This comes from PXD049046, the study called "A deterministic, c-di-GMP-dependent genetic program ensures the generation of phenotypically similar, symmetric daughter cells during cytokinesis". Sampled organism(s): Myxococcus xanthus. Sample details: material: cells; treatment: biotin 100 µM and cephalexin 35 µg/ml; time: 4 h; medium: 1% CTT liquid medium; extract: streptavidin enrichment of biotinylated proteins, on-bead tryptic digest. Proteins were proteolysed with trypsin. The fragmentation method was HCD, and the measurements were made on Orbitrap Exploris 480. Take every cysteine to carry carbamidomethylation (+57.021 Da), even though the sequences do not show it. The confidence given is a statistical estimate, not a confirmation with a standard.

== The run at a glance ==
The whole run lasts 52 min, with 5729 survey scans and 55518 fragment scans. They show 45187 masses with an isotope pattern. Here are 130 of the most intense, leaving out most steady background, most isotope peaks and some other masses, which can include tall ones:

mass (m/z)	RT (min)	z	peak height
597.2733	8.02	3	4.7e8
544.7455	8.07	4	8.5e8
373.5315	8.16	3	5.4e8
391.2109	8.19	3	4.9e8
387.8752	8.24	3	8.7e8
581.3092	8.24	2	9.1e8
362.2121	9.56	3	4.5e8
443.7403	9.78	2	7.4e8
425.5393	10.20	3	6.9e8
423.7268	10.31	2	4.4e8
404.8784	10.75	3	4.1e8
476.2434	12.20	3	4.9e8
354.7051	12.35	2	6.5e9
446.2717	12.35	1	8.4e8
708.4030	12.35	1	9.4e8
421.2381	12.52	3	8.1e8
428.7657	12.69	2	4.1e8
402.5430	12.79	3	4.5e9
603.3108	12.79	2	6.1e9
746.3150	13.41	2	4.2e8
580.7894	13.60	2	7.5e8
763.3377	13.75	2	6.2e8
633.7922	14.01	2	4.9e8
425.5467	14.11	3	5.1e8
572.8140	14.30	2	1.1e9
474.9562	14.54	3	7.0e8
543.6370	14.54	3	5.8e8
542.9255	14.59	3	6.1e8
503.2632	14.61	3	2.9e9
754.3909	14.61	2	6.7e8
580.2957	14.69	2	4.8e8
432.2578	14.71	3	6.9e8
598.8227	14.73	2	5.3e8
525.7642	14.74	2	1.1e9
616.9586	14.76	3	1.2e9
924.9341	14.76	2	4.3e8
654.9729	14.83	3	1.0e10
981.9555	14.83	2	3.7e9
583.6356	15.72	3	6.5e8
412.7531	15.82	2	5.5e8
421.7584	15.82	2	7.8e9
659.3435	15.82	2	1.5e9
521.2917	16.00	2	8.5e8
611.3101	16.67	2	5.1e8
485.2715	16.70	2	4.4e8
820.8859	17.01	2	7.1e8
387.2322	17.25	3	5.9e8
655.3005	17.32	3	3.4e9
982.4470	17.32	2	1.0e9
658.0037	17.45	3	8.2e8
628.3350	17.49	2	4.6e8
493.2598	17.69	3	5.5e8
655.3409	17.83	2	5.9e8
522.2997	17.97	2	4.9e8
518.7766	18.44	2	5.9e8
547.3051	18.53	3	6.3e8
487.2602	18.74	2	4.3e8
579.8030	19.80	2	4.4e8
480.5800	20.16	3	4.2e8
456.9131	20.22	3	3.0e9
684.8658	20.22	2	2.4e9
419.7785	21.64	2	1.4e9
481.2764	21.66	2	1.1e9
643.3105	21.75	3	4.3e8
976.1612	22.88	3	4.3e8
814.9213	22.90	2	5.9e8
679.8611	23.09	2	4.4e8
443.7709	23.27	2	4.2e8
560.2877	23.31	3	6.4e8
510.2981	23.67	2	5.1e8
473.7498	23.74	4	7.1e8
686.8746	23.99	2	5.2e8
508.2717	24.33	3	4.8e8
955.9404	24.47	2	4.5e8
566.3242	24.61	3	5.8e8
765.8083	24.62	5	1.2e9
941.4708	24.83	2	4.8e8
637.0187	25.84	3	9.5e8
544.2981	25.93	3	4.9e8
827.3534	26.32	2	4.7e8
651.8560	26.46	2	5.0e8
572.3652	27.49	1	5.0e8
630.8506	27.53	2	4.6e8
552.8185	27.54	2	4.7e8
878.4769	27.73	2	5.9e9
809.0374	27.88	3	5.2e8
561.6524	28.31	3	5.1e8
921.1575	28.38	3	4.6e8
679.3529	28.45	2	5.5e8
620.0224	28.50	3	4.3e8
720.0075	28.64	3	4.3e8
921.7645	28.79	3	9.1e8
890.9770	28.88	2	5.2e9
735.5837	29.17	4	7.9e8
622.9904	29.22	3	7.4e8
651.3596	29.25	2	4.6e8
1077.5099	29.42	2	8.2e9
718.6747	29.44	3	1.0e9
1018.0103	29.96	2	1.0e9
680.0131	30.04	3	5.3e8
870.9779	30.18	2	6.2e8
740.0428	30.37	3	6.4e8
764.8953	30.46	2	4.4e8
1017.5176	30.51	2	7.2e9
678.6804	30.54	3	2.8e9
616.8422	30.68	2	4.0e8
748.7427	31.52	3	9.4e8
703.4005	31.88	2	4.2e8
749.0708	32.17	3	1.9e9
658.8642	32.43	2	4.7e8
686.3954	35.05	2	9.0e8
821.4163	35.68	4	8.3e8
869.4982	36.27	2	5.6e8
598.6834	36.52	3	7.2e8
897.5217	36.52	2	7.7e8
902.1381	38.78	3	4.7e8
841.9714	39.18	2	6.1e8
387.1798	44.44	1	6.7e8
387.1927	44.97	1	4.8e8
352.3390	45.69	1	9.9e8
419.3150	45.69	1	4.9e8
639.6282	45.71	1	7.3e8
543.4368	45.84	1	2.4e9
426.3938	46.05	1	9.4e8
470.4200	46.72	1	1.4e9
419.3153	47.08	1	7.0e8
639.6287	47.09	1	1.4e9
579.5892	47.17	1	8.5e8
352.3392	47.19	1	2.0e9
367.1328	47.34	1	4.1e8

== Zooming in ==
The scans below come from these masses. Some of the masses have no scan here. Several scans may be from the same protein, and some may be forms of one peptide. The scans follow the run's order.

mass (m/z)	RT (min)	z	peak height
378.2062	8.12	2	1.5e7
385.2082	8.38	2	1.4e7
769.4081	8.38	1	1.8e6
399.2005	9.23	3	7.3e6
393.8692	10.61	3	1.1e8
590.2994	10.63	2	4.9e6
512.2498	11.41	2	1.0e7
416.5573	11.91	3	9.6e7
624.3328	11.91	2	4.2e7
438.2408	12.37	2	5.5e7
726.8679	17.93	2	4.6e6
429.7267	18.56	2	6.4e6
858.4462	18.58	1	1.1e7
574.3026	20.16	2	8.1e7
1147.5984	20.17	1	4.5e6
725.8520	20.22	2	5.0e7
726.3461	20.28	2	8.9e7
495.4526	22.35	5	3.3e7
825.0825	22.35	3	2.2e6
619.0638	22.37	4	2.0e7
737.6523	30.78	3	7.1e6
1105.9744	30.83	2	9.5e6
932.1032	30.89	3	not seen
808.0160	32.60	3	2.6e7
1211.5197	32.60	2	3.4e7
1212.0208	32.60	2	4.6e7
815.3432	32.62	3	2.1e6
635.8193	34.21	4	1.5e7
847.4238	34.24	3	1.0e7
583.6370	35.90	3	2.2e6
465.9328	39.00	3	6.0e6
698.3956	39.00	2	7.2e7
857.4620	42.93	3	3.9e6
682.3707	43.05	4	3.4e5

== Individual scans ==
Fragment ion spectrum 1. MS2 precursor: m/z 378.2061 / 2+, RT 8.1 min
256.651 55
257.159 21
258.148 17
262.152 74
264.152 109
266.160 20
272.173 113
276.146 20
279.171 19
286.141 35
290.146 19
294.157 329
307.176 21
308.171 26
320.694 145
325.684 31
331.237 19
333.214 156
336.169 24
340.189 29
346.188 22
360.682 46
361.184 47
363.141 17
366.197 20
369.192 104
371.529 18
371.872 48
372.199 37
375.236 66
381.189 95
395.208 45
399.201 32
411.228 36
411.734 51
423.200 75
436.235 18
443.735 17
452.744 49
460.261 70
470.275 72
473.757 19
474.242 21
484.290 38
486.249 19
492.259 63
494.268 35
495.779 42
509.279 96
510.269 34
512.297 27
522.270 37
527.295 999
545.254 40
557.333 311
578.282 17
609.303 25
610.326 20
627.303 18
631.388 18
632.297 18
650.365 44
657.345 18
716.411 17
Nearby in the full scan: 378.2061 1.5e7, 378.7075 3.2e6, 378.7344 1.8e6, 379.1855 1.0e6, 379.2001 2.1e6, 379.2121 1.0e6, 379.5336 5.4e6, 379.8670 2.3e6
Putative peptide: DIGHVSK
Est. probability: 99%
From: Citrate synthase (HNV28_02075, A0A7Y4IEF4)
Peak assignments:
- y5, 527.30
- int. GHV, 294.16
- y3, 333.21
- y6^2+, 320.69
- y5^2+, 264.15
- int. GHVS, 381.19
- b4, 423.20
- y4, 470.28
- a4, 395.21
- b5, 522.27
- b3, 286.14
- y5-17, 510.27
- int. IGH, 308.17
- b6, 609.30
- a3, 258.15

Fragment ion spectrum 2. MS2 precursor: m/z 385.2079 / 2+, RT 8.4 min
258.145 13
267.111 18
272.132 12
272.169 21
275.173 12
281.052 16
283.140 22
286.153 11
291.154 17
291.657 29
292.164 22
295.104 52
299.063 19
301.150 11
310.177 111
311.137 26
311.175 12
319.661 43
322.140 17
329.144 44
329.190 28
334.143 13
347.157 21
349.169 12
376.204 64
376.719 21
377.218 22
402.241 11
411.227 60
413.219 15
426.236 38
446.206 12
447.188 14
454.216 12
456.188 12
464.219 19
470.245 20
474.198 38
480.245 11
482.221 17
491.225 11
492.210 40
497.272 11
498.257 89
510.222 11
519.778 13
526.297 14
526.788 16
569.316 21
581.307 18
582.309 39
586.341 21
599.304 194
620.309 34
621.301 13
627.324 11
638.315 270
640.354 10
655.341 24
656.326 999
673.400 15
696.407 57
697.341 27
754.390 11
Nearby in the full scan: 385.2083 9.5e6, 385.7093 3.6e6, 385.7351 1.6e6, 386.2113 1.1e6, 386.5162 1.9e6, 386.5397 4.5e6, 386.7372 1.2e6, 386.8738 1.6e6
Putative peptide: IGTSTYK
Est. probability: 99%
From: Citrate synthase (HNV28_02075, A0A7Y4IEF4)
Peak assignments:
- y6, 656.33
- y6-18, 638.32
- y5, 599.30
- y2, 310.18
- y4, 498.26
- precursor-18^2+, 376.20
- y3, 411.23
- y6-18^2+, 319.66
- y2-18, 292.16
- int. GTST, 347.16
- y5-18^2+, 291.15
- y4-18, 480.25

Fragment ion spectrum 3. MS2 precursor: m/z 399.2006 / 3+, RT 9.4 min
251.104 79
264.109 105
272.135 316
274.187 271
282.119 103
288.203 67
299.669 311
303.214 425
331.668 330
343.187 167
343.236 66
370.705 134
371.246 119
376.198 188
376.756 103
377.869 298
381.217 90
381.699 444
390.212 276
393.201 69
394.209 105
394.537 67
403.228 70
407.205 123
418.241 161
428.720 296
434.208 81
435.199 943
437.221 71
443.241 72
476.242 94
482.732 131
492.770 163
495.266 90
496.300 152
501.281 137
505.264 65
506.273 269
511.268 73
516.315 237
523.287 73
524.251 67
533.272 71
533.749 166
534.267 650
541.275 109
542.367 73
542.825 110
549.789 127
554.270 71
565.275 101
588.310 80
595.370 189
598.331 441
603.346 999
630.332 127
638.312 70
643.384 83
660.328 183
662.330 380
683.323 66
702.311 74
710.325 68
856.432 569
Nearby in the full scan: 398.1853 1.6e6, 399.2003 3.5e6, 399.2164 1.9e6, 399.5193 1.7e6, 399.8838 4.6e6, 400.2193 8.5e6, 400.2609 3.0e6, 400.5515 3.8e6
Putative peptide: RDYVPM[Oxidation]DKR
Est. probability: 99%
From: Citrate synthase (HNV28_02075, A0A7Y4IEF4)
Peak assignments:
- b3, 435.20
- b4, 534.27
- y5-64, 598.33
- y2, 303.21
- y5, 662.33
- y5^2+, 331.67
- b2, 272.14
- y5-64^2+, 299.67
- precursor-64^3+, 377.87
- a4, 506.27
- y3, 418.24
- y4-64, 501.28
- a3, 407.21
- y4, 565.28
- precursor-18^3+, 393.20
Probably co-isolated: GHSIEVR/2 at m/z 399.22, with y2 274.19, b3 282.12, y3 403.23, y4 516.32, b5 524.25, y5 603.35

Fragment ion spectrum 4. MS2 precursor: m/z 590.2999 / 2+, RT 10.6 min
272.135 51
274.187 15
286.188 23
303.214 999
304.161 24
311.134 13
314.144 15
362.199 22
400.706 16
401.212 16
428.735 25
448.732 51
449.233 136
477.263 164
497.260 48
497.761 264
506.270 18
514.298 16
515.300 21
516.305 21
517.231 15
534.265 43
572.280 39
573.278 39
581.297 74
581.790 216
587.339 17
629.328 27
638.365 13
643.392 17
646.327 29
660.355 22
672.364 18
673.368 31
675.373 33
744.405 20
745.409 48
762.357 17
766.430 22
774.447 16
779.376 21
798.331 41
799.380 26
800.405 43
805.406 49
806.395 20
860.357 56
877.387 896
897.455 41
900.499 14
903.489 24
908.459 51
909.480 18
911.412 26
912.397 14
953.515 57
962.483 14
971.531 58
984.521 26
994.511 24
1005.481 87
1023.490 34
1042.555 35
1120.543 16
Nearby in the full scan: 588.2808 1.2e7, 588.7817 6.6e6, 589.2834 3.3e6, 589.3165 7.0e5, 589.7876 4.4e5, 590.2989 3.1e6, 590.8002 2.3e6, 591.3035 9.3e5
Against scan 3, this peptide measures about 15.99 Da lighter. Shared peaks include scan 3's b2, b4 and y2. Shifted by that mass: scan 3's y5 to 646.33.
Putative peptide: RDYVPMDKR
Est. probability: 99%
From: Citrate synthase (HNV28_02075, A0A7Y4IEF4)
Peak assignments:
- y2, 303.21
- b7, 877.39
- precursor-17^2+, 581.79
- b8, 1005.48
- precursor-18^2+, 581.30
- b7-17, 860.36
- b2, 272.14
- y7, 908.46
- y6, 745.41
- b4, 534.27
- y8, 1023.49
- y5, 646.33
- y2-17, 286.19
- a4, 506.27
- b6, 762.36
- y3-17, 401.21

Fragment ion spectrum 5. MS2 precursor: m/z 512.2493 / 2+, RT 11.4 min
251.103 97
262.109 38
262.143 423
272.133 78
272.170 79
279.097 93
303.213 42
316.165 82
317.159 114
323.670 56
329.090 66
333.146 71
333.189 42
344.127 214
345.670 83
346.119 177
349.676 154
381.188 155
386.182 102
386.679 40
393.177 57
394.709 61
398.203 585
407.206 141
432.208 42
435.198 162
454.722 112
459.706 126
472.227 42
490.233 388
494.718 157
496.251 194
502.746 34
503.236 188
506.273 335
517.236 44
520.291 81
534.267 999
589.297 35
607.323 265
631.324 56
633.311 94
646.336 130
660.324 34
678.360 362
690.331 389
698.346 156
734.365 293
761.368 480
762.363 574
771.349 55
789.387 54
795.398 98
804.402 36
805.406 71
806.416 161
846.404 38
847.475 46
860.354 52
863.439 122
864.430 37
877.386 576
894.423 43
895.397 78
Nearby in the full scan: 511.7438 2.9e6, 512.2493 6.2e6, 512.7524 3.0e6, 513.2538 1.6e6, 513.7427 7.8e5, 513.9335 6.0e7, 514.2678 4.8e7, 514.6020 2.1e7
Against scan 4, this peptide measures about 156.10 Da lighter. Recurring here: that scan's b2, b4, b6 and b7. Moved by the same mass: scan 4's y5 to 490.23 (y4 here), y6 to 589.30 (y5 here).
Putative peptide: RDYVPMDK
Est. probability: 99%
From: Citrate synthase (HNV28_02075, A0A7Y4IEF4)
Peak assignments:
- b4, 534.27
- b7, 877.39
- b6, 762.36
- y2, 262.14
- y4, 490.23
- a4, 506.27
- y6-18, 734.37
- int. PMD, 344.13
- precursor-18^2+, 503.24
- b3, 435.20
- a3, 407.21
- int. DY-28, 251.10
- int. DY, 279.10
- b5^2+, 316.17
- b2, 272.13
- y3, 393.18
- b5, 631.32
- b7-17, 860.35
- b4-17, 517.24
- y4-18, 472.23
- y5, 589.30
Probably co-isolated: NFAGHYSAR/2 at m/z 511.74, with y3 333.19, y4 496.25, y5 633.31, y6 690.33, y7 761.37

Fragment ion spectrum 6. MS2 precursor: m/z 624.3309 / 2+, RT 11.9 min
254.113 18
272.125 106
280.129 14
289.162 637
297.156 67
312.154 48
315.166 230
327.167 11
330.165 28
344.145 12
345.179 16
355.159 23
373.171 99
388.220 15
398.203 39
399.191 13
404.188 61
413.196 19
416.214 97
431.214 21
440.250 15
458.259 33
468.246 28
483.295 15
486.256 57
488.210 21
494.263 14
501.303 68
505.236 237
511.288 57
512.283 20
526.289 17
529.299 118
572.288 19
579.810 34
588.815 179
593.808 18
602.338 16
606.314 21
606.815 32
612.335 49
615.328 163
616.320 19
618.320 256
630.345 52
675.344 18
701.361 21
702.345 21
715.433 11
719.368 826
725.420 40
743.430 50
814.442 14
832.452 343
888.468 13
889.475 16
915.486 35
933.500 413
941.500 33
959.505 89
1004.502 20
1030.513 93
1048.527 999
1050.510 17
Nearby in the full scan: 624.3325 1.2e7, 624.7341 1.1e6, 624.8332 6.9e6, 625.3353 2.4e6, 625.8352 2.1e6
Putative peptide: AKDTLTITDNR
Est. probability: 99%
From: Citrate synthase (HNV28_02075, A0A7Y4IEF4)
Peak assignments:
- y9, 1048.53
- y6, 719.37
- y2, 289.16
- y8, 933.50
- y7, 832.45
- y5, 618.32
- y4, 505.24
- b3, 315.17
- y10^2+, 588.82
- precursor-18^2+, 615.33
- b5, 529.30
- b4, 416.21
- y9-18, 1030.51
- b9, 959.51
- a5, 501.30
- b3-18, 297.16
- y3, 404.19
- b5-18, 511.29
- b6, 630.35
- b7, 743.43
- b6-18, 612.34
- int. DTL-18, 312.15
- b7-18, 725.42
- b4-18, 398.20
- y8-18, 915.49
- y10-18^2+, 579.81
- b9-18, 941.50
- int. KDTL, 458.26
- int. DTL, 330.17
- y6-18, 701.36
- y4-17, 488.21
- int. DTLT, 431.21
- y6-17, 702.35
- int. KDT, 345.18
- a4, 388.22
- y7-18, 814.44
- b4-17, 399.19
- a7, 715.43
- int. KDT-18, 327.17

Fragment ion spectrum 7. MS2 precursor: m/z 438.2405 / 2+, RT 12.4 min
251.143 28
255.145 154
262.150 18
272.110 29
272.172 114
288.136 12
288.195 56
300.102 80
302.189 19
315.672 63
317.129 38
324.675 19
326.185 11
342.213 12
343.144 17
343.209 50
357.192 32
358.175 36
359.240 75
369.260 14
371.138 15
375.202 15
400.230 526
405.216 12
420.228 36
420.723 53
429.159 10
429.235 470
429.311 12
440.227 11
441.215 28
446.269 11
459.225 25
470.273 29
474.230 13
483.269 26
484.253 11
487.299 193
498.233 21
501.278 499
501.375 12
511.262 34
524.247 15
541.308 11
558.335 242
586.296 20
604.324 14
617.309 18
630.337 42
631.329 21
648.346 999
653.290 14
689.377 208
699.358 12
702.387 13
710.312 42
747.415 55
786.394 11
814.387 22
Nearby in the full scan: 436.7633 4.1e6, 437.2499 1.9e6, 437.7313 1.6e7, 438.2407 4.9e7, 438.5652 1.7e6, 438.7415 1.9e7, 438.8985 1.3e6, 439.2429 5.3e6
Putative peptide: QVFTGAPR
Est. probability: 99%
From: Citrate synthase (HNV28_02075, A0A7Y4IEF4)
Peak assignments:
- y6, 648.35
- y4, 400.23
- y5, 501.28
- precursor-18^2+, 429.24
- y2-17, 255.15
- y2, 272.17
- y6-18^2+, 315.67
- y7, 747.42
- y3, 343.21
- y6-18, 630.34
- b3-17, 358.18
- b3-18, 357.19
- y5^2+, 251.14
- y5-18, 483.27
- b4-17, 459.23
- b6-18, 586.30
- y6^2+, 324.68
- b3, 375.20
- int. VFTG, 405.22
- y3-17, 326.19
- y5-17, 484.25
Probably co-isolated: ANMAQAIR/2 at m/z 437.73, with b3 317.13, y3 359.24, y4 487.30, y5 558.34, y6 689.38

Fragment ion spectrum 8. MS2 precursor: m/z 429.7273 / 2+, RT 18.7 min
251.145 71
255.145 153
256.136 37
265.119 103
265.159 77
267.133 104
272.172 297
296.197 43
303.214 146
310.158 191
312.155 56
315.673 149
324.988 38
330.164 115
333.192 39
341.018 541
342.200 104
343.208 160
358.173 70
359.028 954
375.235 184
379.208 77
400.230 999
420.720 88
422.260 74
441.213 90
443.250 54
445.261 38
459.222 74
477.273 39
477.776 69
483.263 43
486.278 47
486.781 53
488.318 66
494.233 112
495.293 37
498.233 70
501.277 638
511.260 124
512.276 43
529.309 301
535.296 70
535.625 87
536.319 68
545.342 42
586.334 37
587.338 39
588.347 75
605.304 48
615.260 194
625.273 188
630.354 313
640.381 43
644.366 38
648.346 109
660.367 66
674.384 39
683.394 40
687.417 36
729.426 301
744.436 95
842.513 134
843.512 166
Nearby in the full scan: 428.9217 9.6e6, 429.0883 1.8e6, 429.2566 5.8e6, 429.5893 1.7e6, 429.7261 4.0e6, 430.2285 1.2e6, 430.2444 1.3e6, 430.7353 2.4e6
Against scan 7, the neutral mass is about 17.03 Da lighter. The peaks in common include scan 7's y2, y3, y4, y5, y5^2+ and y6. Shifted by that mass: scan 7's b3 to 358.17.
Putative peptide: [Gln->pyro-Glu]-QVFTGAPR
Est. probability: 99%
From: Citrate synthase (HNV28_02075, A0A7Y4IEF4)
Peak assignments:
- y4, 400.23
- y5, 501.28
- y2, 272.17
- y3, 343.21
- y2-17, 255.15
- y6-18^2+, 315.67
- y6, 648.35
- b4-18, 441.21
- precursor-18^2+, 420.72
- b4, 459.22
- y5^2+, 251.15
- b5-18, 498.23
- b3, 358.17
- y5-18, 483.26
Probably co-isolated: LTVEIVTPEKR/3 at m/z 428.92, with y2 303.21, b4 443.25, y4 529.31, y5 630.35, y6 729.43, y7 842.51

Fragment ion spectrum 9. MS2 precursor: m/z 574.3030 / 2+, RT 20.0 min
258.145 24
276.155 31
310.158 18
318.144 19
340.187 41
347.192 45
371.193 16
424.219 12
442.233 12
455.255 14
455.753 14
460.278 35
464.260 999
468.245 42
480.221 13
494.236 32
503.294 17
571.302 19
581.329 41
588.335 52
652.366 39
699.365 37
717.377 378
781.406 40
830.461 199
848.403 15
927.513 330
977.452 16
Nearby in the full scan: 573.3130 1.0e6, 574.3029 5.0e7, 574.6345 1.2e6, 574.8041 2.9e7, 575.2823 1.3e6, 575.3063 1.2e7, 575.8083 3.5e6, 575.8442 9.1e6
Putative peptide: GYPIEQLAEK
Est. probability: 99%
From: Citrate synthase (HNV28_02075, A0A7Y4IEF4)
Peak assignments:
- y8^2+, 464.26
- y6, 717.38
- y8, 927.51
- y7, 830.46
- y5, 588.34
- y3, 347.19
- int. PIEQ, 468.25
- int. PIEQL, 581.33
- int. PIE, 340.19
- int. PIEQLA, 652.37
- y6-18, 699.37
- y4, 460.28
- y2, 276.16
- y2-18, 258.15
- y5-17, 571.30
- b3, 318.14
- int. IEQ, 371.19
- y8-18^2+ isotope, 455.75
- y8-18^2+, 455.26

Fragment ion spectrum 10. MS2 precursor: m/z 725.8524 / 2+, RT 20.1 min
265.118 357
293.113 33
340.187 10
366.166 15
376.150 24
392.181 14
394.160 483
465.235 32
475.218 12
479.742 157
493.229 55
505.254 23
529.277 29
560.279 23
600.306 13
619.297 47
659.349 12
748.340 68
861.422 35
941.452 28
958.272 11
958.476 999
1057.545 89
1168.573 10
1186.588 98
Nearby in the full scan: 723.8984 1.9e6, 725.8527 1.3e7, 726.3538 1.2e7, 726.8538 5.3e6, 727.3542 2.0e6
Putative peptide: TYEVPIENGCIR
Est. probability: 99%
From: Citrate synthase (HNV28_02075, A0A7Y4IEF4)
Peak assignments:
- y8, 958.48
- b3, 394.16
- b2, 265.12
- y8^2+, 479.74
- y10, 1186.59
- y9, 1057.55
- y6, 748.34
- b4, 493.23
- y5, 619.30
- y7, 861.42
- int. YE, 293.11
- a4, 465.24
- y9^2+, 529.28
- y8-17, 941.45
- b3-18, 376.15
- y4, 505.25
- a3, 366.17
- int. YEV, 392.18
- b4-18, 475.22
- y10-18, 1168.57
- int. PIE, 340.19

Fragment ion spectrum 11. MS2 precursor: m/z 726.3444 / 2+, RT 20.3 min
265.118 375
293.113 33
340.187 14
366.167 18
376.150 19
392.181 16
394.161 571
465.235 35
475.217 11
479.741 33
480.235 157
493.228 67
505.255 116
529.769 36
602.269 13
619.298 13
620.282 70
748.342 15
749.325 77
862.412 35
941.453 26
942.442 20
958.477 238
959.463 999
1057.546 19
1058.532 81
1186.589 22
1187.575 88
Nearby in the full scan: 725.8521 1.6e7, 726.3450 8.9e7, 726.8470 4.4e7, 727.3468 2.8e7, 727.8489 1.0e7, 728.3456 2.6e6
Compared with scan 10, the neutral mass is about 0.98 Da heavier. Recurring here: that scan's b2, b3, b4 and y4. Moved by the same mass, divided by the ion's charge: scan 10's y5 to 620.28, y6 to 749.33, y7 to 862.41, y8 to 959.46, y8^2+ to 480.24.
Putative peptide: TYEVPIEN[Deamidated]GCIR
Est. probability: 95%
From: Citrate synthase (HNV28_02075, A0A7Y4IEF4)
Peak assignments:
- y8, 959.46
- b3, 394.16
- b2, 265.12
- y8^2+, 480.24
- y4, 505.26
- y10, 1187.58
- y9, 1058.53
- y6, 749.33
- y5, 620.28
- b4, 493.23
- y9^2+, 529.77
- a4, 465.24
- y7, 862.41
- int. YE, 293.11
- y8-18, 941.45
- y8-17, 942.44
- b3-18, 376.15
- a3, 366.17
- int. YEV, 392.18
- int. PIE, 340.19
- b4-18, 475.22

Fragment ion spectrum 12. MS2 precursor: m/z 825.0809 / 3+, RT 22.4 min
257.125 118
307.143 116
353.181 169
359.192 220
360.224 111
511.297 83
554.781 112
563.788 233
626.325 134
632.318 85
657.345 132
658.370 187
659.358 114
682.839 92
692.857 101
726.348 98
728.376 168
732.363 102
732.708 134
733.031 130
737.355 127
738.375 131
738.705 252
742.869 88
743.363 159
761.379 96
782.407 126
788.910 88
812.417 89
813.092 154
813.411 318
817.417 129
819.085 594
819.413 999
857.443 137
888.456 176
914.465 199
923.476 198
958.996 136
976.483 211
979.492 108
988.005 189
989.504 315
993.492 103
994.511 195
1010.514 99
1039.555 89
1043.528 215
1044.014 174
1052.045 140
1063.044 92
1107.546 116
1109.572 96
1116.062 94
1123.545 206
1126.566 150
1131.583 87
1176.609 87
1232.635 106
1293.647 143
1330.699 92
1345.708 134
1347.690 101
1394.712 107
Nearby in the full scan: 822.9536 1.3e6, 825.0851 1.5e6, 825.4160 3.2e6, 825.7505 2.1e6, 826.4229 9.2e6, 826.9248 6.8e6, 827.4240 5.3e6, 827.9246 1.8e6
Putative peptide: ELQQFNHLVTHHTYVHENVK
Est. probability: 99%
From: Citrate synthase (HNV28_02075, A0A7Y4IEF4)
Peak assignments:
- precursor-17^3+, 819.41
- precursor-18^3+, 819.09
- y8, 989.50
- y9^2+, 563.79
- y17-17^2+, 1043.53
- y15^2+, 914.47
- y16^2+, 988.01
- y7, 888.46
- b3-18, 353.18
- y9, 1126.57
- y17^2+, 1052.05
- y14^2+, 857.44
- y5, 626.33
- int. QQ, 257.13
- y18-17^2+, 1107.55
- y9-18^2+, 554.78
- y3, 360.22
- y16-17^2+, 979.49
- b8-17, 993.49
- y12^2+, 732.36
- b11, 1347.69
- b8, 1010.51
- b9, 1109.57
- y18^2+, 1116.06
- y11^2+, 682.84
- b12^2+, 742.87
- y13^2+, 788.91
- y10^2+, 632.32

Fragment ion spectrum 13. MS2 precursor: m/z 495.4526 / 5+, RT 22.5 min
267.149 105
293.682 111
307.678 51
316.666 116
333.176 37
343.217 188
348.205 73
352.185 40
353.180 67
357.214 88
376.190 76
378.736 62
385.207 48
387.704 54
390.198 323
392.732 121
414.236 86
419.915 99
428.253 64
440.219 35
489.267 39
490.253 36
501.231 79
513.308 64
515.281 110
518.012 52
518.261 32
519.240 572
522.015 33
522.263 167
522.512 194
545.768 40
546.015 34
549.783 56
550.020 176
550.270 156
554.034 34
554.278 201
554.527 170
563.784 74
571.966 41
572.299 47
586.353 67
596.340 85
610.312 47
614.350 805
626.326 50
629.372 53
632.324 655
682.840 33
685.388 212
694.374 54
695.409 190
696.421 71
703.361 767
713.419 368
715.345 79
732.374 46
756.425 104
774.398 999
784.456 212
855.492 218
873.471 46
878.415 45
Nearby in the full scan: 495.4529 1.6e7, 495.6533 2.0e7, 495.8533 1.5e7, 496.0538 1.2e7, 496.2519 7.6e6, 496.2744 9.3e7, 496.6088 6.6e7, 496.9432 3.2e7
Same neutral mass as scan 12, in a different charge state and at about the same time. The peaks in common include scan 12's y5, y9^2+, y11^2+ and y12^2+.
Putative peptide: ELQQFNHLVTHHTYVHENVK
Est. probability: 90%
From: Citrate synthase (HNV28_02075, A0A7Y4IEF4)
Peak assignments:
- y9^3+, 376.19
- y9^2+, 563.78
- b3-18, 353.18
- y5, 626.33
- y14^3+ isotope, 572.30
- y12^2+, 732.37
- y14^3+, 571.97
- y4, 489.27
- y11^2+, 682.84
Probably co-isolated: VTKADVVAALEGGEK/3 at m/z 496.27, with y3 333.18, y4 390.20, b5 515.28, y5 519.24, b6 614.35, y6 632.32, y7 703.36, b7 713.42, y8 774.40, b8 784.46, b9 855.49, y9 873.47

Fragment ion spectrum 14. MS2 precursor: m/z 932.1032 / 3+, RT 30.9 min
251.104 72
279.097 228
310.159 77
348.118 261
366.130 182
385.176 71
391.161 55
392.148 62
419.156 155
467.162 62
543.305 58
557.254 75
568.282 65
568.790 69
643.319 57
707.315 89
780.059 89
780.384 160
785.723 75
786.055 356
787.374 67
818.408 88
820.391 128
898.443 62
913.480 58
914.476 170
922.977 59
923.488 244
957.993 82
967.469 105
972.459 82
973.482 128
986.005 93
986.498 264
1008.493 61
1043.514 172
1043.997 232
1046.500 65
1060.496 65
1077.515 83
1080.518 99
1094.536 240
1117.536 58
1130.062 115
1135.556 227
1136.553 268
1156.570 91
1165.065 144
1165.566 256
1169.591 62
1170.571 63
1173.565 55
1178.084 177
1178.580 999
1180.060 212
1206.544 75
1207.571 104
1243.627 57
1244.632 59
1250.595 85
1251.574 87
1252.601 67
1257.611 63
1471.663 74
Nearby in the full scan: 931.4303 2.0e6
Putative peptide: QIKTGDDDFGLMGYDPAFLNTANCK picked at isotope +3
Est. probability: 60%
From: Citrate synthase (HNV28_02075, A0A7Y4IEF4), if the peptide is right
Peak assignments:
- y10 isotope, 1136.55
- y10, 1135.56
- y7, 820.39
- y8, 967.47
- y6, 707.32
- y11, 1250.60
- y10^2+, 568.28
- y10-18, 1117.54

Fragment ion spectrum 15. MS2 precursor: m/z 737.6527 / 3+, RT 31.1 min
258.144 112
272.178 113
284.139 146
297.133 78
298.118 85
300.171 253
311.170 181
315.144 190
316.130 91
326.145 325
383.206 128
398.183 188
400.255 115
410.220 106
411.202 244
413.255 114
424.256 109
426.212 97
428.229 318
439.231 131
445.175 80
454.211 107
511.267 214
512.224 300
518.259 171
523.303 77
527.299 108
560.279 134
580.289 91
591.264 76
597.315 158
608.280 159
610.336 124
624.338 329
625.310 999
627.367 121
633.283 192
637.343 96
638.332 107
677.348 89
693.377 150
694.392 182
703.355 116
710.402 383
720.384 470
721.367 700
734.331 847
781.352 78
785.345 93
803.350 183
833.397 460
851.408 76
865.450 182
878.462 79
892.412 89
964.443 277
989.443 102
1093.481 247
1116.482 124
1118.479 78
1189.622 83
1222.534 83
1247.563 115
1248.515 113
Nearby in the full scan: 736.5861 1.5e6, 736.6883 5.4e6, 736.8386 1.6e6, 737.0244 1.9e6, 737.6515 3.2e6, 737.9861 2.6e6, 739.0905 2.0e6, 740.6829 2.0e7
Putative peptide: TVGWCAQWEEMVTDNEQK
Est. probability: 99%
From: Citrate synthase (HNV28_02075, A0A7Y4IEF4)
Peak assignments:
- y6, 734.33
- y7, 833.40
- y8, 964.44
- y9, 1093.48
- y5, 633.28
- b7, 803.35
- y4, 518.26
- b3, 258.14
- b8, 989.44
- b4-18, 426.21
- b7-18, 785.35
- y10, 1222.53
- b9, 1118.48

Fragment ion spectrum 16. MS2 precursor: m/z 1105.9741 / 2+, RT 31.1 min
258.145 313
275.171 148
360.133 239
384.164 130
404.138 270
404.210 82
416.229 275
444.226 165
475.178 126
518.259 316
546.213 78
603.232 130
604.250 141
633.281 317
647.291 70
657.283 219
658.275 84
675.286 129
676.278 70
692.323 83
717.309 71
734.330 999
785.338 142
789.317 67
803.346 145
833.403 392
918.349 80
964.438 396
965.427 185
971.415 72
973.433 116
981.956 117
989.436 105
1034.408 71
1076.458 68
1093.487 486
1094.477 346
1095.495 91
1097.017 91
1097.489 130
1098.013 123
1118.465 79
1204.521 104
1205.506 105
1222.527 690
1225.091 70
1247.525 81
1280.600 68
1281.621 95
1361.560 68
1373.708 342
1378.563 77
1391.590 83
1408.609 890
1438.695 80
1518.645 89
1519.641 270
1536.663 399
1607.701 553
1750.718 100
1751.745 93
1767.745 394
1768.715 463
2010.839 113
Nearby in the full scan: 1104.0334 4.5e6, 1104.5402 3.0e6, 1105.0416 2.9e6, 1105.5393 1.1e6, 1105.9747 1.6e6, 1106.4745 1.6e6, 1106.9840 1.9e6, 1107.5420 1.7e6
The same neutral mass as scan 15, at another charge and at about the same time. Recurring here: scan 15's b9, y4, y5, y6, y7, y8, y9 and y10.
Putative peptide: TVGWCAQWEEMVTDNEQK
Est. probability: 99%
From: Citrate synthase (HNV28_02075, A0A7Y4IEF4)
Peak assignments:
- y6, 734.33
- y11, 1408.61
- y10, 1222.53
- y13, 1607.70
- y9, 1093.49
- y12, 1536.66
- y8, 964.44
- y14, 1767.75
- y7, 833.40
- y5, 633.28
- y4, 518.26
- b3, 258.15
- a4, 416.23
- int. GWC, 404.14
- y12-17, 1519.64
- int. CAQ, 360.13
- b6-18, 657.28
- b4, 444.23
- y2, 275.17
- b7, 803.35
- b7-18, 785.34
- b5, 604.25
- b6, 675.29
- int. GWCA, 475.18
- y16, 2010.84
- y10-17, 1205.51
- b8, 989.44
- y10-18, 1204.52
- y14-17, 1750.72
- y12-18, 1518.65
- y11-17, 1391.59
- y3, 404.21
- b10, 1247.53
- b9, 1118.47
- int. WCAQ, 546.21
- b11, 1378.56
- b8-18, 971.42
- y6-17, 717.31
- y9-17, 1076.46

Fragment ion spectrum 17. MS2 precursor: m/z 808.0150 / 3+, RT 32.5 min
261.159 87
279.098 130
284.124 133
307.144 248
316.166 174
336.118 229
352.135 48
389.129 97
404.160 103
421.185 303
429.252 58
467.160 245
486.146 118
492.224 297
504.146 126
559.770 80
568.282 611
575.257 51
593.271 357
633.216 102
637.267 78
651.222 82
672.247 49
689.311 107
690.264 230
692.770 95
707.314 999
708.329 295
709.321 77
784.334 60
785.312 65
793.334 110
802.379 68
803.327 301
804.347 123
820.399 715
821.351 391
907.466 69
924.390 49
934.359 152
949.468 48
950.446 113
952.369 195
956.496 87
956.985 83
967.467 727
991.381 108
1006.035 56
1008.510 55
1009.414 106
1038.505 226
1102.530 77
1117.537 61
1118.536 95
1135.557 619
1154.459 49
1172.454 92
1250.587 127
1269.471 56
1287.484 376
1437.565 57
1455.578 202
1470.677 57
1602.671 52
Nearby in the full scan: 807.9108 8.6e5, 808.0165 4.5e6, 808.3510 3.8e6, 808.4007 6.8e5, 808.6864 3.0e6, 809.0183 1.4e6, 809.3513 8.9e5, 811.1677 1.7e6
Putative peptide: TGDDDFGLMGYDPAFLNTANCK
Est. probability: 99%
From: Citrate synthase (HNV28_02075, A0A7Y4IEF4)
Peak assignments:
- y6, 707.31
- y8, 967.47
- y7, 820.40
- y10, 1135.56
- y10^2+, 568.28
- b12, 1287.48
- y5, 593.27
- y3, 421.19
- b8-18, 803.33
- y4, 492.22
- y2, 307.14
- int. MGYD, 467.16
- int. GYD, 336.12
- y9, 1038.51
- b14, 1455.58
- b9, 952.37
- int. PAF, 316.17
- b9-18, 934.36
- int. DPA, 284.12
- int. YD, 279.10
- y11, 1250.59
- b5-18, 486.15
- y8-17, 950.45
- b10-18, 991.38
- y3-17, 404.16
- b6-18, 633.22
- b4, 389.13
- y10-17, 1118.54
- b11, 1172.45
- int. FL, 261.16
- b6, 651.22
- y10-17^2+, 559.77
- y10-18, 1117.54
- int. PAFL, 429.25
- b14-18, 1437.57
- y13, 1470.68
- b12-18, 1269.47
- y5-18, 575.26
- int. MGY, 352.14

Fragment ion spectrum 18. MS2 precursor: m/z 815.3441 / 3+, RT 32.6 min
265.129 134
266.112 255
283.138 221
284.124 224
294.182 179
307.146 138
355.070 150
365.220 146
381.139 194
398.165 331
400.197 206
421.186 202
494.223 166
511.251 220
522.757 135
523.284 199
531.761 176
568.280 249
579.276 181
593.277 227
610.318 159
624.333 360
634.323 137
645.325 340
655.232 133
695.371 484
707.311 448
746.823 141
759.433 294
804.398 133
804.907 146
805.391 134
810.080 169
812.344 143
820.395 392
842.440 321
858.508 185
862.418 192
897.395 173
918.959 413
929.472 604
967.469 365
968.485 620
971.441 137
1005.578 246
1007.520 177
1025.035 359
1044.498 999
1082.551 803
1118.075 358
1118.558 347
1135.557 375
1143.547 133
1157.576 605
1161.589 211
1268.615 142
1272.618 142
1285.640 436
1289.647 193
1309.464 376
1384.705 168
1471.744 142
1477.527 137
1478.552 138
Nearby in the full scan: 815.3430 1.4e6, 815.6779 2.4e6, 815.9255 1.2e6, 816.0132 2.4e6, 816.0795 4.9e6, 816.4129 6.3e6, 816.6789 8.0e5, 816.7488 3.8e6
Putative peptide: TGDDDFGLMGYDPAFLNTANCK plus a sodium ion in place of a proton (+21.982 Da), site not determined
Est. probability: 40%
From: Citrate synthase (HNV28_02075, A0A7Y4IEF4), if the peptide is right
Peak assignments:
- y6, 707.31
- y7, 820.40
- b12, 1309.46
- y10, 1135.56
- y8, 967.47
- y10^2+, 568.28
- y5, 593.28
- y9-17^2+, 511.25
- y3, 421.19
- y16^2+, 897.40
- y14^2+, 812.34
- y13^2+, 746.82
- y2, 307.15
- b14, 1477.53

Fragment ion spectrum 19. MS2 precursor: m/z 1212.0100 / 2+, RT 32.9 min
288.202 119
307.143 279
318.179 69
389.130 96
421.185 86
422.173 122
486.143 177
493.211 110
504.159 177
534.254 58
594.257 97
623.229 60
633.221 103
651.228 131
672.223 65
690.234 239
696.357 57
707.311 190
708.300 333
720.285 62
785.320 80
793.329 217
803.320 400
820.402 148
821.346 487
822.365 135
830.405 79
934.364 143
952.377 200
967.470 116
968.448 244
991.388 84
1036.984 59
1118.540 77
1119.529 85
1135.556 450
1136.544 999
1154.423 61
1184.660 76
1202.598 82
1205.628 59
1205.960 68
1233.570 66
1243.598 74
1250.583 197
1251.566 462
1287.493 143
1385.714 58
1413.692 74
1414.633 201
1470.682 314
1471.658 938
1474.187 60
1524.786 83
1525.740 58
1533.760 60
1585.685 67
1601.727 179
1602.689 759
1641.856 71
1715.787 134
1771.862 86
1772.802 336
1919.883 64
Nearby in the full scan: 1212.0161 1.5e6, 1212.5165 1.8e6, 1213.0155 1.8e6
Relative to scan 17, the neutral mass is about 0.98 Da heavier. Shared peaks include scan 17's b4, b6, b9, b12 and y2. Shifted by that mass: that scan's y3 to 422.17, y4 to 493.21, y5 to 594.26, y6 to 708.30, y8 to 968.45.
Putative peptide: TGDDDFGLMGYDPAFLNTAN[Deamidated]CK
Est. probability: 98%
From: Citrate synthase (HNV28_02075, A0A7Y4IEF4)
Peak assignments:
- y10, 1136.54
- y13, 1471.66
- y14, 1602.69
- b8, 821.35
- y11, 1251.57
- b8-18, 803.32
- y16, 1772.80
- y6, 708.30
- y2, 307.14
- y8, 968.45
- b7-18, 690.23
- y14-17^2+, 793.33
- y12, 1414.63
- b9, 952.38
- b5-18, 486.14
- b5, 504.16
- b12, 1287.49
- b9-18, 934.36
- y15, 1715.79
- b6, 651.23
- y3, 422.17
- y4, 493.21
- b6-18, 633.22
- y5, 594.26
- b4, 389.13
- y10-17, 1119.53
- b10-18, 991.39
- y10-18, 1118.54
- y14-17, 1585.69
- y11-18, 1233.57
- y17, 1919.88
- a6, 623.23

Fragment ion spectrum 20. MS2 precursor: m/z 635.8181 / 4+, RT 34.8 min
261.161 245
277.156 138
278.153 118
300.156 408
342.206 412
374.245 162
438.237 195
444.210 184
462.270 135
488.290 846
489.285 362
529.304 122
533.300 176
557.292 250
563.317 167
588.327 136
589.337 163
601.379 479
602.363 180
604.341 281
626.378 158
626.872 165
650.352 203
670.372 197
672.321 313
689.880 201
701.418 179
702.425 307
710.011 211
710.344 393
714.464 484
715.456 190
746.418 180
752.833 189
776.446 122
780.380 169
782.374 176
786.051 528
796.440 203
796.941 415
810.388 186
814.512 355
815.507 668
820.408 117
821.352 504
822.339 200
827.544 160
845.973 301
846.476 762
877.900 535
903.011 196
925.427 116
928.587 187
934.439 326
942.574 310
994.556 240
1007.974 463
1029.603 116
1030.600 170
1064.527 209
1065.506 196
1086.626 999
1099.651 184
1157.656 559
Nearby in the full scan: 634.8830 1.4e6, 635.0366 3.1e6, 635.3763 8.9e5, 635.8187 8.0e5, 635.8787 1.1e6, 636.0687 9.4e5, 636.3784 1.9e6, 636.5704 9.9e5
Putative peptide: ALDILFILHADHEQNCSTTSVR
Est. probability: 99%
From: Citrate synthase (HNV28_02075, A0A7Y4IEF4)
Peak assignments:
- y15^2+, 877.90
- y20^3+, 786.05
- y14^2+, 821.35
- y17^2+, 1007.97
- int. LDI, 342.21
- b3, 300.16
- y18^3+ isotope, 710.34
- y16^2+, 934.44
- y17^3+, 672.32
- y18^3+, 710.01
- y18^2+, 1064.53
- y6, 650.35
- y13^2+, 752.83
- y7, 810.39
- y5, 563.32
- int. ILF, 374.25
- y4, 462.27
- y16-18^2+, 925.43

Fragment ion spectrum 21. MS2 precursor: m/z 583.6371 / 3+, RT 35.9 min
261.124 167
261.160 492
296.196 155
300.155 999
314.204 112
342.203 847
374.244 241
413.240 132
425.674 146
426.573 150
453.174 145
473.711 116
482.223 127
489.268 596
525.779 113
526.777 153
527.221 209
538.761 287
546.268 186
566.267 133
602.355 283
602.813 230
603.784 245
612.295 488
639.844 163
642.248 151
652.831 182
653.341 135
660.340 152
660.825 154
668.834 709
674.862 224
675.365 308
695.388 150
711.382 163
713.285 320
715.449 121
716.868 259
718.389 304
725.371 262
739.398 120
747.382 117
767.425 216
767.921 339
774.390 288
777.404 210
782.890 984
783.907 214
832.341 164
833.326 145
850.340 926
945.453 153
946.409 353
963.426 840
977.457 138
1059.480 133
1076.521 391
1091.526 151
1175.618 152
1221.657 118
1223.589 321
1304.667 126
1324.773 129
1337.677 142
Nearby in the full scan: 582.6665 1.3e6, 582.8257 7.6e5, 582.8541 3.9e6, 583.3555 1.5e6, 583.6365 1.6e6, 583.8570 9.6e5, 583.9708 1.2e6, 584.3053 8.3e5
Compared with scan 20, the neutral mass is about 791.35 Da lighter. The peaks in common include that scan's b3. Shifted by that mass, divided by the ion's charge: scan 20's y14^2+ to 425.67 (y7^2+ here), y15^2+ to 482.22 (y8^2+ here), y16^2+ to 538.76 (y9^2+ here), y17^2+ to 612.30 (y10^2+ here).
Putative peptide: ALDILFILHADHEQN
Est. probability: 99%
From: Citrate synthase (HNV28_02075, A0A7Y4IEF4)
Peak assignments:
- b3, 300.16
- y13^2+, 782.89
- y7, 850.34
- int. LDI, 342.20
- y8, 963.43
- y11^2+, 668.83
- int. DILF, 489.27
- int. LF, 261.16
- y10^2+, 612.30
- y9, 1076.52
- y8-17, 946.41
- y10, 1223.59
- y6, 713.29
- y13-17^2+, 774.39
- y9^2+, 538.76
- y12^2+, 725.37
- y12-17^2+, 716.87
- y10-17^2+, 603.78
- int. ILF, 374.24
- y4, 527.22
- y2, 261.12
- y7-18, 832.34
- y5, 642.25
- y7^2+, 425.67
- y7-17, 833.33
- int. ADHE, 453.17
- y9-17, 1059.48
- b4, 413.24
- y8^2+, 482.22
- y8-17^2+, 473.71

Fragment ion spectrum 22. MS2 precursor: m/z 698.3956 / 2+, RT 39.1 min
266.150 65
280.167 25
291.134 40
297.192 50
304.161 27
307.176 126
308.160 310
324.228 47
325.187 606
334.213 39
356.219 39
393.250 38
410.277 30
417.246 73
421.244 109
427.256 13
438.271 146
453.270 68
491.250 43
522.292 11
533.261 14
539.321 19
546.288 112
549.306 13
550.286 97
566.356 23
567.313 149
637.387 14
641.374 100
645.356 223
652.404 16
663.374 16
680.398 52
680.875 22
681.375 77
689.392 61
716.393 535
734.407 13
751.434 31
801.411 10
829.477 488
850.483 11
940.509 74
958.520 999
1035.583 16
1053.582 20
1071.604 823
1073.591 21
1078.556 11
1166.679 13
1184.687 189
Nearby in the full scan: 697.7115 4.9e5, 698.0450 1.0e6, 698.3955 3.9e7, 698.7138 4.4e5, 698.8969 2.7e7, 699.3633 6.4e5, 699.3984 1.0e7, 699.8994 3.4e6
Putative peptide: NPLLEIAVELER
Est. probability: 99%
From: Citrate synthase (HNV28_02075, A0A7Y4IEF4)
Peak assignments:
- y8, 958.52
- y9, 1071.60
- b3, 325.19
- y6, 716.39
- y7, 829.48
- b3-17, 308.16
- y5, 645.36
- y10, 1184.69
- b5, 567.31
- b4, 438.27
- b3-18, 307.18
- y4, 546.29
- b4-17, 421.24
- y11^2+, 641.37
- b5-17, 550.29
- y8-18, 940.51
- y3, 417.25
- int. PLLE, 453.27
- precursor-18^2+, 689.39
- b6, 680.40
- a3, 297.19
- int. PLL, 324.23
- int. LLE, 356.22
- b7, 751.43
- a4, 410.28
- y2, 304.16
- int. PLLEI, 566.36
- a5, 539.32
- a6, 652.40
- b6-17, 663.37
- int. PLLEIA, 637.39
- int. LEIA, 427.26
- y10-18, 1166.68
- b5-18, 549.31
- b7-17, 734.41

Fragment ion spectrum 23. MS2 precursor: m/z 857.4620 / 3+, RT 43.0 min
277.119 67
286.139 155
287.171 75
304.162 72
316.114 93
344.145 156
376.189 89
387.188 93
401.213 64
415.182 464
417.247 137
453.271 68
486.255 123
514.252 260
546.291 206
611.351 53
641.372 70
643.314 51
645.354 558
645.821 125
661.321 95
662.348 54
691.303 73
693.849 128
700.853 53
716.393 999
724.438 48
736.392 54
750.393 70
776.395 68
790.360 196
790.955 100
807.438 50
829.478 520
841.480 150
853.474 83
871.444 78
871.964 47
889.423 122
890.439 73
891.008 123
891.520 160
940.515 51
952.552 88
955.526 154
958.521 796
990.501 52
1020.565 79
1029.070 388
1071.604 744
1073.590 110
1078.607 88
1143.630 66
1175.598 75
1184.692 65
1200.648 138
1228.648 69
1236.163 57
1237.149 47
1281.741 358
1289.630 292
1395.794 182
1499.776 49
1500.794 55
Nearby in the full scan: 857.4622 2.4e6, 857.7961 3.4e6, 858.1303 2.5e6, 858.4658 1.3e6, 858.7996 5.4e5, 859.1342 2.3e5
Relative to scan 22, the neutral mass is about 1174.59 Da heavier. Shared peaks include scan 22's y4, y5, y6, y7, y8, y9, y10 and y11^2+. Shifted by that mass: that scan's b3 to 1499.78 (b14 here).
Putative peptide: VADEVFEVTGKNPLLEIAVELER
Est. probability: 99%
From: Citrate synthase (HNV28_02075, A0A7Y4IEF4)
Peak assignments:
- y6, 716.39
- y8, 958.52
- y9, 1071.60
- y5, 645.35
- y7, 829.48
- b4, 415.18
- y18^2+, 1029.07
- y11, 1281.74
- b12, 1289.63
- b5, 514.25
- y4, 546.29
- b7, 790.36
- y12, 1395.79
- int. DEV, 344.15
- b3, 286.14
- y17^2+, 955.53
- y15^2+, 841.48
- y21^2+, 1200.65
- y3, 417.25
- b13^2+, 693.85
- y16^2+, 891.01
- a5, 486.26
- b8, 889.42
- y14^2+, 790.96
- b6, 661.32
- int. ADE, 316.11
- a4, 387.19
- int. EVF, 376.19
- y19^2+, 1078.61
- y18-17^2+, 1020.57
- b16^2+, 871.44
- int. TGK, 287.17
- b11, 1175.60
- y2, 304.16
- b14^2+, 750.39
- y11^2+, 641.37
- int. PLLE, 453.27
- int. FE, 277.12
- y10, 1184.69
- int. TGKN, 401.21
- y22^2+, 1236.16
- y8-18, 940.52
- b6-18, 643.31
- b14, 1499.78

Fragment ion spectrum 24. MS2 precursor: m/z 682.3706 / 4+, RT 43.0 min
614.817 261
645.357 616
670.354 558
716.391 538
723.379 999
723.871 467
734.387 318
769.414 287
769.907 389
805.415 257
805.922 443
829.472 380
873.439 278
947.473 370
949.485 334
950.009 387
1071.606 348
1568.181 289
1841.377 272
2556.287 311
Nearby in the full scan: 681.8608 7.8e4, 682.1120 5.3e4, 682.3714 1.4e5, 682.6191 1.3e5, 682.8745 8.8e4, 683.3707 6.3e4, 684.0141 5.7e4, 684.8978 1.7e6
Compared with scan 23, the neutral mass is about 156.09 Da heavier. Shared peaks include scan 23's y5, y6, y7 and y9. Moved by the same mass: that scan's b5 to 670.35 (b6 here).
Putative peptide: RVADEVFEVTGKNPLLEIAVELER
Est. probability: 90%
From: Citrate synthase (HNV28_02075, A0A7Y4IEF4)
Peak assignments:
- b13^2+, 723.38
- y5, 645.36
- b6, 670.35
- y6, 716.39
- y7, 829.47
- y9, 1071.61

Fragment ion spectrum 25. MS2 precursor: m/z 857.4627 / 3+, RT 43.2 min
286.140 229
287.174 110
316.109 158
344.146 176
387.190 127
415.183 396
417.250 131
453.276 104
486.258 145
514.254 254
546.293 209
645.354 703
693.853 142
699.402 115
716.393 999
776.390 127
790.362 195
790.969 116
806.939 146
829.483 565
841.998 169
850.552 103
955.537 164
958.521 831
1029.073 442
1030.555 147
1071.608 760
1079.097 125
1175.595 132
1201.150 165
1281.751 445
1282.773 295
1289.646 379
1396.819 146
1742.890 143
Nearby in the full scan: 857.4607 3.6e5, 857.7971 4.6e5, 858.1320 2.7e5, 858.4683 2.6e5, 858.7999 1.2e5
Same precursor as scan 23 and at about the same time. Shared peaks include scan 23's y6, y7, y8, y9, y11, y14^2+, y17^2+ and y18^2+.
Putative peptide: VADEVFEVTGKNPLLEIAVELER
Est. probability: 99%
From: Citrate synthase (HNV28_02075, A0A7Y4IEF4)
Peak assignments:
- y6, 716.39
- y8, 958.52
- y9, 1071.61
- y5, 645.35
- y7, 829.48
- y11, 1281.75
- y18^2+, 1029.07
- b4, 415.18
- b12, 1289.65
- b5, 514.25
- b3, 286.14
- y4, 546.29
- b7, 790.36
- int. DEV, 344.15
- y17^2+, 955.54
- b15^2+, 806.94
- a5, 486.26
- b13^2+, 693.85
- b11, 1175.60
- y3, 417.25
- a4, 387.19
- y14^2+, 790.97
- int. TGK, 287.17
- int. PLLE, 453.28

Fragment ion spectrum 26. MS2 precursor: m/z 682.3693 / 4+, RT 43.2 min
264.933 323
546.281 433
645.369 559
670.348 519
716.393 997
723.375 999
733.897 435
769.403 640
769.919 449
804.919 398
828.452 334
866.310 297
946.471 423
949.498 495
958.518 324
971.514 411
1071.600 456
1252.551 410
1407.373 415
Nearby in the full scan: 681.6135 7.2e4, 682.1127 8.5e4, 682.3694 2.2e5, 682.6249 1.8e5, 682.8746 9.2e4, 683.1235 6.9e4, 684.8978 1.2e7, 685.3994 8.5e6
Same precursor as scan 24 and at about the same time. Recurring here: scan 24's b6, b13^2+, y5, y6 and y9.
Putative peptide: RVADEVFEVTGKNPLLEIAVELER
Est. probability: 90%
From: Citrate synthase (HNV28_02075, A0A7Y4IEF4)
Peak assignments:
- b13^2+, 723.38
- y6, 716.39
- y5, 645.37
- b6, 670.35
- b17^2+, 949.50
- y9, 1071.60
- y4, 546.28
- b8, 946.47
- b15^2+, 828.45
- y8, 958.52

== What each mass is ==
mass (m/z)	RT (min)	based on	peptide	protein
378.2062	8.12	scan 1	DIGHVSK	Citrate synthase (A0A7Y4IEF4)
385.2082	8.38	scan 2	IGTSTYK	Citrate synthase (A0A7Y4IEF4)
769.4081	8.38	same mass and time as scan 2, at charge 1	IGTSTYK	Citrate synthase (A0A7Y4IEF4)
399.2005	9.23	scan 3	RDYVPM[Oxidation]DKR	Citrate synthase (A0A7Y4IEF4)
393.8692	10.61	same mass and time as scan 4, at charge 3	RDYVPMDKR	Citrate synthase (A0A7Y4IEF4)
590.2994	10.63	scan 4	RDYVPMDKR	Citrate synthase (A0A7Y4IEF4)
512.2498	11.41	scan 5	RDYVPMDK	Citrate synthase (A0A7Y4IEF4)
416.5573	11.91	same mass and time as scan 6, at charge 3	AKDTLTITDNR	Citrate synthase (A0A7Y4IEF4)
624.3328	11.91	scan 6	AKDTLTITDNR	Citrate synthase (A0A7Y4IEF4)
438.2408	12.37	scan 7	QVFTGAPR	Citrate synthase (A0A7Y4IEF4)
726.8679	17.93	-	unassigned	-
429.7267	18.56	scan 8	[Gln->pyro-Glu]-QVFTGAPR	Citrate synthase (A0A7Y4IEF4)
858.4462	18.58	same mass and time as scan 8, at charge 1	[Gln->pyro-Glu]-QVFTGAPR	Citrate synthase (A0A7Y4IEF4)
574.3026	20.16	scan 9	GYPIEQLAEK	Citrate synthase (A0A7Y4IEF4)
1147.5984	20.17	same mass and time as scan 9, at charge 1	GYPIEQLAEK	Citrate synthase (A0A7Y4IEF4)
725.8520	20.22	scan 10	TYEVPIENGCIR	Citrate synthase (A0A7Y4IEF4)
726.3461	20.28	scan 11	TYEVPIEN[Deamidated]GCIR	Citrate synthase (A0A7Y4IEF4)
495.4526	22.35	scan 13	ELQQFNHLVTHHTYVHENVK	Citrate synthase (A0A7Y4IEF4)
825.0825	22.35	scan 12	ELQQFNHLVTHHTYVHENVK	Citrate synthase (A0A7Y4IEF4)
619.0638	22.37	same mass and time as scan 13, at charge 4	ELQQFNHLVTHHTYVHENVK	Citrate synthase (A0A7Y4IEF4)
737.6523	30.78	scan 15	TVGWCAQWEEMVTDNEQK	Citrate synthase (A0A7Y4IEF4)
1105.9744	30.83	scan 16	TVGWCAQWEEMVTDNEQK	Citrate synthase (A0A7Y4IEF4)
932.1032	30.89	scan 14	QIKTGDDDFGLMGYDPAFLNTANCK picked at isotope +3 (uncertain)	Citrate synthase (A0A7Y4IEF4), if the peptide is right
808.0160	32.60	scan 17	TGDDDFGLMGYDPAFLNTANCK	Citrate synthase (A0A7Y4IEF4)
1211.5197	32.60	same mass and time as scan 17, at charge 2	TGDDDFGLMGYDPAFLNTANCK	Citrate synthase (A0A7Y4IEF4)
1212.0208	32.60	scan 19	TGDDDFGLMGYDPAFLNTAN[Deamidated]CK	Citrate synthase (A0A7Y4IEF4)
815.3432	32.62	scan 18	TGDDDFGLMGYDPAFLNTANCK, carrying a sodium ion in place of a proton (+21.982 Da) at an undetermined site (only a guess)	Citrate synthase (A0A7Y4IEF4), if the peptide is right
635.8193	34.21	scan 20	ALDILFILHADHEQNCSTTSVR	Citrate synthase (A0A7Y4IEF4)
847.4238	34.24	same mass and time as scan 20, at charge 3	ALDILFILHADHEQNCSTTSVR	Citrate synthase (A0A7Y4IEF4)
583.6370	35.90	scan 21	ALDILFILHADHEQN	Citrate synthase (A0A7Y4IEF4)
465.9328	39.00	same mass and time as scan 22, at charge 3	NPLLEIAVELER	Citrate synthase (A0A7Y4IEF4)
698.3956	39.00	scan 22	NPLLEIAVELER	Citrate synthase (A0A7Y4IEF4)
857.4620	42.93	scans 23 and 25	VADEVFEVTGKNPLLEIAVELER	Citrate synthase (A0A7Y4IEF4)
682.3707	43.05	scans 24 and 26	RVADEVFEVTGKNPLLEIAVELER	Citrate synthase (A0A7Y4IEF4)

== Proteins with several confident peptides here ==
- Scans 1, 2, 3, 4, 5, 6, 7, 8, 9, 10, 11, 12, 13, 15, 16, 17, 19, 20, 21, 22, 23, 24, 25 and 26: 16 peptides of Citrate synthase (HNV28_02075, A0A7Y4IEF4). These scans cover residues 2-12, 16-27, 36-57, 74-83, 103-122, 208-214, 222-243, 281-287, 324-347, 391-408 and 414-430 of its 433 residues. Scans 14 and 18 may belong here too.